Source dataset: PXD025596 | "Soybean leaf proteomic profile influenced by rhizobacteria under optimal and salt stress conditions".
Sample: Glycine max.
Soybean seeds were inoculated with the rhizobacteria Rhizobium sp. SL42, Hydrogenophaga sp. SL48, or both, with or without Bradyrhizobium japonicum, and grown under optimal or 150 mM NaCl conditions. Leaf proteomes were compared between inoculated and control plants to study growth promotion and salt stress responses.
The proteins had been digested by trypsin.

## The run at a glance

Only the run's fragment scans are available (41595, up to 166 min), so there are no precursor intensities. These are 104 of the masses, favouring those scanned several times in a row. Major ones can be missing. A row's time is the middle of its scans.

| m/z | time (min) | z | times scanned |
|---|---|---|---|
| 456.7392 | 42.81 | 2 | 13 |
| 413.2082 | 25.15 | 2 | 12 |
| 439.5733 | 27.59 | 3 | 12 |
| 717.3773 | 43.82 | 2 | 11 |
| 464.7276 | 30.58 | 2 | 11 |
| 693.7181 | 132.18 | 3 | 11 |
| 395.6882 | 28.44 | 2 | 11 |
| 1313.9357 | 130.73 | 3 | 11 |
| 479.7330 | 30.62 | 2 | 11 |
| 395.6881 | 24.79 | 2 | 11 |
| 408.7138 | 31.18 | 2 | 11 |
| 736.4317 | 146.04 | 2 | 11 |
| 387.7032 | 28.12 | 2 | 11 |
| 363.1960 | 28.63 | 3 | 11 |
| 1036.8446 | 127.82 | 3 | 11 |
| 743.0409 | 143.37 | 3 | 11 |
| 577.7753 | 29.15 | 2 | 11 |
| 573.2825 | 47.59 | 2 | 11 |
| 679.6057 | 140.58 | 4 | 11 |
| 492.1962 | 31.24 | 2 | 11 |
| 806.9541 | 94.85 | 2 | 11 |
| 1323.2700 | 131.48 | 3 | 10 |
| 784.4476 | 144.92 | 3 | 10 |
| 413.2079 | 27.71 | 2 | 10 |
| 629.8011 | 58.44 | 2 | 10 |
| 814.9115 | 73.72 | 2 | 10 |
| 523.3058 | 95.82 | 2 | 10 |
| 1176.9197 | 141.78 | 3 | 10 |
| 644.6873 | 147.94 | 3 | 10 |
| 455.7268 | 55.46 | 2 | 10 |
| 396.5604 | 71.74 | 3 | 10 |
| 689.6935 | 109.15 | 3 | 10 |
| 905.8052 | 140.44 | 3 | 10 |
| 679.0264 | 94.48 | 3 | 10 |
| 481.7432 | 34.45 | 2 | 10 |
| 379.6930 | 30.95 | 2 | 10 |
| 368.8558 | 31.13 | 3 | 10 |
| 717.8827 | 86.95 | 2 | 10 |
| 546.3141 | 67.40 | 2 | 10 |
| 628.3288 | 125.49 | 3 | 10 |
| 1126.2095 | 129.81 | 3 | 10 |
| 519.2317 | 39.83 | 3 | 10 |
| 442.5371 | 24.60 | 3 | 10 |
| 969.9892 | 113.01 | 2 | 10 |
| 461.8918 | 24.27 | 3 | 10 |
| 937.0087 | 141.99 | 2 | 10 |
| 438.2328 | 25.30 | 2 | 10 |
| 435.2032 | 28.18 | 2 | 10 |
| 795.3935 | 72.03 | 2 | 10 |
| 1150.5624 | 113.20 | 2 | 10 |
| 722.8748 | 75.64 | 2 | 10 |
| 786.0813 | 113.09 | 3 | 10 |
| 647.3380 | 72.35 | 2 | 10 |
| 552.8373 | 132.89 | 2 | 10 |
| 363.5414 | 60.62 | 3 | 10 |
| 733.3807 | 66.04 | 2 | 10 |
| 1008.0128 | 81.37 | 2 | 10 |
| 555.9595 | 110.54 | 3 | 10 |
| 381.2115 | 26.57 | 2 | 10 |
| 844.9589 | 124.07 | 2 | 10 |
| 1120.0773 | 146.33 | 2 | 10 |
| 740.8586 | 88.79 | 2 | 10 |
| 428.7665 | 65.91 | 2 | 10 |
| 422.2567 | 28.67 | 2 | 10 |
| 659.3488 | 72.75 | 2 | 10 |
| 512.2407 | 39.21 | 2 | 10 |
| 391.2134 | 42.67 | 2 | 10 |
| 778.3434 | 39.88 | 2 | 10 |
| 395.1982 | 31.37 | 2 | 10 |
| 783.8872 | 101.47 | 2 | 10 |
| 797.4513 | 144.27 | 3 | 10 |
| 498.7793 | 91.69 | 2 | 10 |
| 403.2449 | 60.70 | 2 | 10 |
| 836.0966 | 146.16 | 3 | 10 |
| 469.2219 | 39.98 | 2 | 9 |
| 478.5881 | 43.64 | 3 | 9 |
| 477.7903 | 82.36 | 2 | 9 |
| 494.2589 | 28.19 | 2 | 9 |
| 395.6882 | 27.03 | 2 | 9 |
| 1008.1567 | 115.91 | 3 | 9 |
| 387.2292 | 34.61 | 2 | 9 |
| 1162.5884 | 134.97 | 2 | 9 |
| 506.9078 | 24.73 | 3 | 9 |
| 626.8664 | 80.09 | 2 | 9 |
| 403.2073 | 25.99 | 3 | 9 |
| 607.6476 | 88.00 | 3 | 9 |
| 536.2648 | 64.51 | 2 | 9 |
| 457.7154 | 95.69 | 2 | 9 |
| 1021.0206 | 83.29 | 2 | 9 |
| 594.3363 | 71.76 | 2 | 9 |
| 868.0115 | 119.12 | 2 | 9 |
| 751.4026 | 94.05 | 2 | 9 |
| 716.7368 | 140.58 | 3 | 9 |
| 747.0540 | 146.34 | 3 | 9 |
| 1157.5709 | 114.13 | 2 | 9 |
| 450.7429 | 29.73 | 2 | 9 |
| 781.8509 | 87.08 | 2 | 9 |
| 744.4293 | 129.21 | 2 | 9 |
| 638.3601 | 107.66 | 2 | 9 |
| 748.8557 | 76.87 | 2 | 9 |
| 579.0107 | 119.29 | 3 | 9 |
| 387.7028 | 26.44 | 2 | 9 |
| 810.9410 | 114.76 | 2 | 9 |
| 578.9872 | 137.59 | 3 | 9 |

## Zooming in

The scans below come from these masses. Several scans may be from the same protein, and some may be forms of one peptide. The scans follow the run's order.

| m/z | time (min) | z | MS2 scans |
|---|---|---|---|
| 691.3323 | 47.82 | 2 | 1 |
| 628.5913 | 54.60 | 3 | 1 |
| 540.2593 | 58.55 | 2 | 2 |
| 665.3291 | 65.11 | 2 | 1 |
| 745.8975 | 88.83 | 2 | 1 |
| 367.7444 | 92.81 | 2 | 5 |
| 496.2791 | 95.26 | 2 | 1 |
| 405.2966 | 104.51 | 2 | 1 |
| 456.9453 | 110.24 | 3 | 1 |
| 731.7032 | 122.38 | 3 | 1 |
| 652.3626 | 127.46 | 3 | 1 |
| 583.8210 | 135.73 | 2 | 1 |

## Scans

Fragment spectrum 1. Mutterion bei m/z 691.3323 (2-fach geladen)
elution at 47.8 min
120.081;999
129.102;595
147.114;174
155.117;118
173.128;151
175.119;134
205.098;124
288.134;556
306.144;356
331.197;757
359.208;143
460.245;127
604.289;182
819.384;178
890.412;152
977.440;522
Interpreted peaks: 147.114 = y1 | 331.197 = y3 | 460.245 = y4 | 604.289 = y6 | 819.384 = y8 | 890.412 = y9 | 977.440 = y10 | 205.098 = b2 | 306.144 = b3 | 129.102 = y1-18 | 288.134 = b3-18 | 120.081 = F immonium
Candidate: FGTVSASQGSEPSK
Confidence: confident, 99%
From: THO1-MOS11 C-terminal domain-containing protein (LOC100791970, I1NA37)

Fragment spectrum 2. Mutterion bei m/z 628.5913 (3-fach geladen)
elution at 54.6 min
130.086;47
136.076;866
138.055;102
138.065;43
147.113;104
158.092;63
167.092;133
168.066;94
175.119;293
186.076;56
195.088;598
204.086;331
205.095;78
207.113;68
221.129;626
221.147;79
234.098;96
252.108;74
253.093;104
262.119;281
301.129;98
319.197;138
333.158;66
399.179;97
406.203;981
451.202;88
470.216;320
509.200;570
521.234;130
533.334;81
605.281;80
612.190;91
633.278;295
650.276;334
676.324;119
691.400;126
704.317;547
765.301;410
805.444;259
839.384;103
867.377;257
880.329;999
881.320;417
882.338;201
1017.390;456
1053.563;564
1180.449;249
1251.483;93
Interpreted peaks: 175.119 = y1 | 406.203 = y4 | 521.234 = y5 | 650.276 = y6 | 765.301 = y7 | 880.329 = y8 | 1017.390 = y9 | 509.200 = y9^2 | 1180.449 = y10 | 1251.483 = y11 | 195.088 = b2 | 252.108 = b3 | 399.179 = b4 | 470.216 = b5 | 633.278 = b6 | 704.317 = b7 | 867.377 = b8 | 158.092 = y1-17 | 234.098 = b3-18 | 167.092 = a2 | 605.281 = a6 | 676.324 = a7 | 839.384 = a8 | 205.095 = GF internal | 253.093 = HD internal | 262.119 = GGF internal | 301.129 = YH internal | 333.158 = GGFA internal | 136.076 = Y immonium
Candidate: HGGFAYAYHDDEDGSSR
Confidence: confident, 99%
From: Ammonium transporter (AMT1.5, I1LBS7)

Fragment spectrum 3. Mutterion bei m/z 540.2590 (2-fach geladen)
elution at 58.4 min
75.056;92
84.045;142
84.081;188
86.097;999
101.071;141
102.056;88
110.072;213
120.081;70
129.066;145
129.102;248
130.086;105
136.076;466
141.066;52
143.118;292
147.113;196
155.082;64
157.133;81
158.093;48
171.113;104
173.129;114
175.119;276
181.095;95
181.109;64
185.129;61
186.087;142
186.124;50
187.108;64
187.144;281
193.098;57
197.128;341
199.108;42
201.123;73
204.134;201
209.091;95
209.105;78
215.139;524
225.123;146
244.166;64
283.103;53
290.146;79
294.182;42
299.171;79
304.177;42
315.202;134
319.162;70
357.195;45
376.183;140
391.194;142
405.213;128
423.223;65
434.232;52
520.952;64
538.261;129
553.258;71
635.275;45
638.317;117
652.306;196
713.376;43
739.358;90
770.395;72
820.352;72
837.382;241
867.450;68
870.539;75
Interpreted peaks: 175.119 = y1 | 290.146 = y2 | 391.194 = y3 | 538.261 = y4 | 652.306 = y5 | 837.382 = y7 | 158.093 = y1-17 | 635.275 = y5-17 | 820.352 = y7-17 | 225.123 = b2-18 | 102.056 = a1 | 215.139 = a2 | 299.171 = LGQ internal | 84.045 = E-18 immonium | 86.097 = L/I immonium | 101.071 = Q immonium | 120.081 = F immonium
Candidate: ELGQNFTDR
Confidence: confident, 99%
From: EF-hand domain-containing protein (LOC100794671, A0A0R0FXE6)
Apparently also in the isolation window: EPLTVYGDGK, charge 2, m/z 539.78; its peaks: 147.113 = y1 | 204.134 = y2 | 319.162 = y3 | 376.183 = y4 | 638.317 = y6 | 739.358 = y7

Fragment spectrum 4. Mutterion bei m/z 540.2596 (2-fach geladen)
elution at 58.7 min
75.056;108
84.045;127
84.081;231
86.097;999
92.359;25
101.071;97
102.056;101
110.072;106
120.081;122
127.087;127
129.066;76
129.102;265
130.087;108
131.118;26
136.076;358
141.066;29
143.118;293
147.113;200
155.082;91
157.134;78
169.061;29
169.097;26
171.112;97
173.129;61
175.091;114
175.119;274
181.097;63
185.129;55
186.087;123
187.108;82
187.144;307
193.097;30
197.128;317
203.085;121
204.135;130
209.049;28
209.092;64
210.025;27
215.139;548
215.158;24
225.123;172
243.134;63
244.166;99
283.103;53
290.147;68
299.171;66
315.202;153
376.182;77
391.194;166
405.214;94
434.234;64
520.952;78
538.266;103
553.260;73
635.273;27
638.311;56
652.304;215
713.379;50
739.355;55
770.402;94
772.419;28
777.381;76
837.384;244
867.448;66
The same precursor as scan 3 and at about the same time. Shared peaks include that scan's y1, y2, y3, y4, y5 and y7.
Interpreted peaks: 175.119 = y1 | 290.147 = y2 | 391.194 = y3 | 538.266 = y4 | 652.304 = y5 | 837.384 = y7 | 243.134 = b2 | 635.273 = y5-17 | 225.123 = b2-18 | 102.056 = a1 | 215.139 = a2 | 299.171 = LGQ internal | 84.045 = E-18 immonium | 86.097 = L/I immonium | 101.071 = Q immonium | 120.081 = F immonium
Candidate: ELGQNFTDR
Confidence: confident, 99%
From: EF-hand domain-containing protein (LOC100794671, A0A0R0FXE6)

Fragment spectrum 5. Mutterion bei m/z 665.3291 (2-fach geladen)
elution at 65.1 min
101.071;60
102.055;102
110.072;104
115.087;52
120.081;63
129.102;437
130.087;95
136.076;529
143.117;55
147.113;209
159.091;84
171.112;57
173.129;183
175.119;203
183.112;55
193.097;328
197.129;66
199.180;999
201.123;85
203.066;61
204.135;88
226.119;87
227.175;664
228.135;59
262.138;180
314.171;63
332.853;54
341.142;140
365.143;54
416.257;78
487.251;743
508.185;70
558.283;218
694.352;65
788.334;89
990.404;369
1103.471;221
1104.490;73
Interpreted peaks: 147.113 = y1 | 262.138 = y2 | 487.251 = y4 | 558.283 = y5 | 788.334 = y7 | 990.404 = y9 | 1103.471 = y10 | 227.175 = b2 | 129.102 = y1-18 | 130.087 = y1-17 | 199.180 = a2 | 173.129 = IS-28 internal | 183.112 = IS-18 internal | 201.123 = IS internal | 203.066 = SD internal | 226.119 = PQ internal | 341.142 = PQD internal | 101.071 = Q immonium
Candidate: LLISDDDAPQDK
Confidence: confident, 99%
From: UDP-glucose:glycoprotein glucosyltransferase (LOC100797897, I1KUN0)

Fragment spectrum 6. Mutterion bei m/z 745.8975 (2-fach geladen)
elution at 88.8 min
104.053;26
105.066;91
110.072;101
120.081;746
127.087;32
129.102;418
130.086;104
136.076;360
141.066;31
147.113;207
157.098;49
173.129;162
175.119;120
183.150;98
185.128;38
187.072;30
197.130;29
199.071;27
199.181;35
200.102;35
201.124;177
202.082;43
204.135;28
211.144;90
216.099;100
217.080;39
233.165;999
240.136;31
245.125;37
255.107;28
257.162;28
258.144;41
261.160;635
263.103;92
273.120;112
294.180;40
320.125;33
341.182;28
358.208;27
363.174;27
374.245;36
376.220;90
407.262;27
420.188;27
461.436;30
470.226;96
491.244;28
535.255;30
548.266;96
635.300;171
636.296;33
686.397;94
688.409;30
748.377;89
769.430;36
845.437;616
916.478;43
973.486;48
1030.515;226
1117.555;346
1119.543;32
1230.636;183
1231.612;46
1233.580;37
Interpreted peaks: 147.113 = y1 | 376.220 = y3 | 491.244 = y4 | 548.266 = y5 | 635.300 = y6 | 748.377 = y7 | 845.437 = y8 | 916.478 = y9 | 973.486 = y10 | 1030.515 = y11 | 1117.555 = y12 | 1230.636 = y13 | 261.160 = b2 | 374.245 = b3 | 129.102 = y1-18 | 130.086 = y1-17 | 257.162 = y2-18 | 258.144 = y2-17 | 358.208 = y3-18 | 233.165 = a2 | 173.129 = LS-28 internal | 183.150 = PL-28 internal | 199.071 = DT-18 internal | 201.124 = LS internal | 202.082 = SGG internal | 211.144 = PL internal | 217.080 = DT internal | 273.120 = SGGA internal | 470.226 = PLSGD internal | 120.081 = F immonium
Candidate: FILSGGAPLSGDTQK
Confidence: confident, 99%
From: AMP-dependent synthetase/ligase domain-containing protein (LOC100803677, I1LW74)

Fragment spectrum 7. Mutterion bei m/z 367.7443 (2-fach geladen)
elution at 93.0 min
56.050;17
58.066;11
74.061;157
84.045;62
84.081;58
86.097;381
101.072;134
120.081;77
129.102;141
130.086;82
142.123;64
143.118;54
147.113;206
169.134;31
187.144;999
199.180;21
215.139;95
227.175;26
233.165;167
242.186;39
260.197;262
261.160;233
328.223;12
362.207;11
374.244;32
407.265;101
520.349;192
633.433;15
Interpreted peaks: -
Candidate: none found

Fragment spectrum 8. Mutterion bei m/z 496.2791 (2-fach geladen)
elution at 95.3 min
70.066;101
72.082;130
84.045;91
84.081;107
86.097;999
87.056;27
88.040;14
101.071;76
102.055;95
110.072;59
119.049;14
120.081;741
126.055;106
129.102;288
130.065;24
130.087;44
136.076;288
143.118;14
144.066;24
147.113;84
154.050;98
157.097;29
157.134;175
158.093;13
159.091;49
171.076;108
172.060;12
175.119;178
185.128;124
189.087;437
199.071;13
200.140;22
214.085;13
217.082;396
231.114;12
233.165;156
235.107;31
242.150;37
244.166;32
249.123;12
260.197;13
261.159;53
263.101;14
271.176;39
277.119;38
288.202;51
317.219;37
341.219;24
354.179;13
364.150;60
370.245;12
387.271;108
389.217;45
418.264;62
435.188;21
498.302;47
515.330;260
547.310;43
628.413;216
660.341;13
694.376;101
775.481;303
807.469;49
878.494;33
Interpreted peaks: 175.119 = y1 | 288.202 = y2 | 387.271 = y3 | 515.330 = y4 | 628.413 = y5 | 775.481 = y6 | 217.082 = b2 | 364.150 = b3 | 158.093 = y1-17 | 271.176 = y2-17 | 370.245 = y3-17 | 498.302 = y4-17 | 199.071 = b2-18 | 189.087 = a2 | 233.165 = FL-28 internal | 242.150 = LQ internal | 249.123 = EF-28 internal | 261.159 = FL internal | 277.119 = EF internal | 341.219 = LQV internal | 389.217 = FLQ internal | 72.082 = V immonium | 84.045 = E-18 immonium | 86.097 = L/I immonium | 101.071 = Q immonium | 102.055 = E immonium | 120.081 = F immonium
Candidate: SEFLQVLR
Confidence: fairly confident, 90%
From: AB hydrolase-1 domain-containing protein (LOC100789212, I1K9B3)
Apparently also in the isolation window: LAIFETGIK, charge 2, m/z 496.29; its peaks: 147.113 = y1 | 185.128 = b2 | 260.197 = y2 | 317.219 = y3 | 418.264 = y4 | 547.310 = y5 | 694.376 = y6 | 878.494 = y8

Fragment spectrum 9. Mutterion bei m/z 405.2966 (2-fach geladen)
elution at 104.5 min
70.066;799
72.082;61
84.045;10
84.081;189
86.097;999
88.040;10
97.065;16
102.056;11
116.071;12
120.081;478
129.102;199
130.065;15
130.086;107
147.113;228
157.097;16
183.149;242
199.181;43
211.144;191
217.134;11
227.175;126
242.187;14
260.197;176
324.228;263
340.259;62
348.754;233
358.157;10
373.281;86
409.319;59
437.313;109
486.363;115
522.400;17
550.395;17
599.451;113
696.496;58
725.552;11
Interpreted peaks: 147.113 = y1 | 260.197 = y2 | 373.281 = y3 | 486.363 = y4 | 599.451 = y5 | 696.496 = y6 | 348.754 = y6^2 | 211.144 = b2 | 324.228 = b3 | 437.313 = b4 | 550.395 = b5 | 129.102 = y1-18 | 130.086 = y1-17 | 242.187 = y2-18 | 183.149 = a2 | 409.319 = a4 | 522.400 = a5 | 199.181 = LL-28 internal | 227.175 = LL internal | 340.259 = LLI internal | 70.066 = P immonium | 84.081 = K-17 immonium | 86.097 = L/I immonium
Candidate: LPLLILK
Confidence: confident, 99%
From: AB hydrolase-1 domain-containing protein (LOC100789212, I1K9B3)

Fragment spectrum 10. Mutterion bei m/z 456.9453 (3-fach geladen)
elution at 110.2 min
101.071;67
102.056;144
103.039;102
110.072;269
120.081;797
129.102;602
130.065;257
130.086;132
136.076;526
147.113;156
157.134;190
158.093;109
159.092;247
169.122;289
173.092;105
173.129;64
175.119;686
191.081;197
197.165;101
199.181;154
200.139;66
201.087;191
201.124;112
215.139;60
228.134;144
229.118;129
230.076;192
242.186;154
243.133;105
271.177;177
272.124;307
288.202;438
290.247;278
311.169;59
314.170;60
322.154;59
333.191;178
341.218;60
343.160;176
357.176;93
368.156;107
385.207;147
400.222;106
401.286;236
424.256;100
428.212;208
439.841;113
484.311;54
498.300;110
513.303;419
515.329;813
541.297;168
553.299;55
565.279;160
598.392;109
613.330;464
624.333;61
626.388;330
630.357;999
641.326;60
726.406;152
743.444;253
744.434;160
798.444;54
Interpreted peaks: 175.119 = y1 | 288.202 = y2 | 401.286 = y3 | 515.329 = y4 | 630.357 = y5 | 743.444 = y6 | 242.186 = b2 | 513.303 = b5 | 626.388 = b6 | 158.093 = y1-17 | 271.177 = y2-17 | 498.300 = y4-17 | 613.330 = y5-17 | 424.256 = b4-18 | 598.392 = a6 | 272.124 = AEA internal | 314.170 = EAL internal | 341.218 = NLI internal | 343.160 = LDN internal | 385.207 = AEAL internal | 400.222 = KAEA internal | 102.056 = E immonium
Candidate: LKAEALLDNLIR
Confidence: confident, 98%
From: Uncharacterized protein (LOC100796598, I1K7R8)

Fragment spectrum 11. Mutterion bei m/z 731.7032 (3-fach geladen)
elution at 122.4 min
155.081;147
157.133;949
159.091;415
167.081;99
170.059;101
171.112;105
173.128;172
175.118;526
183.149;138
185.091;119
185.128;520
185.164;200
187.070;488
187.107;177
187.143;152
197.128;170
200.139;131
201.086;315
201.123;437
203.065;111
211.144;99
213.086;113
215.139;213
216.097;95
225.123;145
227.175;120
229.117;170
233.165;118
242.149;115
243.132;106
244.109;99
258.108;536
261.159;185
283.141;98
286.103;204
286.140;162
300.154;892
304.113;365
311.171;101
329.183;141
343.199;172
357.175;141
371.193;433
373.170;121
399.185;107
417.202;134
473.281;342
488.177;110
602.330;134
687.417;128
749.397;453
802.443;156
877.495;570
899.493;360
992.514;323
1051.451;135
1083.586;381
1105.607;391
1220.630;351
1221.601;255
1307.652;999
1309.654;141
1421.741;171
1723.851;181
Interpreted peaks: 175.118 = y1 | 473.281 = y4 | 602.330 = y5 | 749.397 = y6 | 877.495 = y7 | 992.514 = y8 | 1105.607 = y9 | 1220.630 = y10 | 1307.652 = y11 | 1723.851 = y15 | 185.128 = b2 | 300.154 = b3 | 371.193 = b4 | 157.133 = a2 | 343.199 = a4 | 171.112 = AV internal | 173.128 = IS-28 internal | 187.070 = AD internal | 187.107 = VS internal | 187.143 = TI-28 internal | 197.128 = TI-18 internal | 201.123 = IS internal | 203.065 = SD internal | 215.139 = TI internal | 229.117 = DL internal | 258.108 = EQ internal | 286.103 = SDT-18 internal | 286.140 = DAV internal | 304.113 = SDT internal | 357.175 = ADAV internal | 373.170 = DAVS internal
Candidate: IADAVSDTISDLDKFEQGIR
Confidence: confident, 99%
From: Uncharacterized protein (LOC100796598, I1K7R8)
Apparently also in the isolation window: YGKPLSLSQIVENIDDAPSPDASLLQR, charge 4, m/z 732.39; its peaks: 687.417 = y6 | 802.443 = y7 | 899.493 = y8 | 1083.586 = y10

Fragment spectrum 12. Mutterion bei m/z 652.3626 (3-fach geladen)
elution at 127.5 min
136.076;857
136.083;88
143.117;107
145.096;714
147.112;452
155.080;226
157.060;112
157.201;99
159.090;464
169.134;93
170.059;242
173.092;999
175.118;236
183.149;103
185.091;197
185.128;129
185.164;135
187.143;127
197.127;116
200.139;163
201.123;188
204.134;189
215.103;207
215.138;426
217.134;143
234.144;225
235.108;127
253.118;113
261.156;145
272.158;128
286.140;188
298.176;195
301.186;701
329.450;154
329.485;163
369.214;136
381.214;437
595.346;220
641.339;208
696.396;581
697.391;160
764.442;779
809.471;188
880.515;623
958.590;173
Interpreted peaks: 147.112 = y1 | 234.144 = y2 | 381.214 = y3 | 595.346 = y5 | 298.176 = y5^2 | 696.396 = y6 | 809.471 = y7 | 880.515 = y8 | 173.092 = b2 | 272.158 = b3 | 155.080 = b2-18 | 145.096 = a2 | 185.128 = LA internal | 187.143 = TL-28 internal | 197.127 = TL-18 internal | 201.123 = VT internal | 215.138 = TL internal | 235.108 = FS internal
Candidate: TAVTTTLAGSTAALTTLFSK
Confidence: fairly confident, 90%
From: Ammonium transporter (AMT1.5, I1LBS7)

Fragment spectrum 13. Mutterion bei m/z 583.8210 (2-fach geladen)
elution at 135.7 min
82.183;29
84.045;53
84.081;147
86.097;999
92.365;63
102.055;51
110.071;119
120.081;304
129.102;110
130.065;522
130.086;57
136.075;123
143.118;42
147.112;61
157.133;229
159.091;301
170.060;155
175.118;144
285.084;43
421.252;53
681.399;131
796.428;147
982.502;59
Interpreted peaks: 175.118 = y1 | 421.252 = y3 | 681.399 = y5 | 796.428 = y6 | 982.502 = y7 | 157.133 = a2 | 86.097 = L/I immonium | 120.081 = F immonium | 159.091 = W immonium
Candidate: ALWDFLVFR
Confidence: confident, 99%
From: AMP-dependent synthetase/ligase domain-containing protein (LOC100803677, I1LW74)

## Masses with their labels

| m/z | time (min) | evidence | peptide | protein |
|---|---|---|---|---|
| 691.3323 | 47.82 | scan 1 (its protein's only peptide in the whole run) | FGTVSASQGSEPSK | THO1-MOS11 C-terminal domain-containing protein (I1NA37) (rests on one peptide) |
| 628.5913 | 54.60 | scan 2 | HGGFAYAYHDDEDGSSR | AMT1.5 |
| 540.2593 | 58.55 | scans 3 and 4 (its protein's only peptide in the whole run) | ELGQNFTDR | EF-hand domain-containing protein (A0A0R0FXE6) (rests on one peptide) |
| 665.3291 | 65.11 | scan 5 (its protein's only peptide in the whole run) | LLISDDDAPQDK | UDP-glucose:glycoprotein glucosyltransferase (I1KUN0) (rests on one peptide) |
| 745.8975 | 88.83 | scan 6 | FILSGGAPLSGDTQK | AMP-dependent synthetase/ligase domain-containing protein (I1LW74) |
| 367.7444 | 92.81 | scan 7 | not assigned | - |
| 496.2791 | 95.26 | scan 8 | SEFLQVLR | AB hydrolase-1 domain-containing protein (I1K9B3) |
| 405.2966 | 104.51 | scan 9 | LPLLILK | AB hydrolase-1 domain-containing protein (I1K9B3) |
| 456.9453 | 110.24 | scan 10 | LKAEALLDNLIR | Uncharacterized protein (I1K7R8) |
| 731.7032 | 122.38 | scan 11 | IADAVSDTISDLDKFEQGIR | Uncharacterized protein (I1K7R8) |
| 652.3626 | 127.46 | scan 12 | TAVTTTLAGSTAALTTLFSK | AMT1.5 |
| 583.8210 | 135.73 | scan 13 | ALWDFLVFR | AMP-dependent synthetase/ligase domain-containing protein (I1LW74) |

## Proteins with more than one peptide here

- Scans 2 and 12: 2 peptides of Ammonium transporter (AMT1.5, I1LBS7). These scans cover residues 310-329 and 485-501 of its 525 residues.
- Scans 6 and 13: 2 peptides of AMP-dependent synthetase/ligase domain-containing protein (LOC100803677, I1LW74). These scans cover residues 403-411 and 423-437 of its 696 residues.
- Scans 8 and 9: 2 peptides of AB hydrolase-1 domain-containing protein (LOC100789212, I1K9B3). These scans cover residues 80-87 and 154-160 of its 426 residues.
- Scans 10 and 11: 2 peptides of Uncharacterized protein (LOC100796598, I1K7R8). These scans cover residues 172-183 and 206-225 of its 230 residues.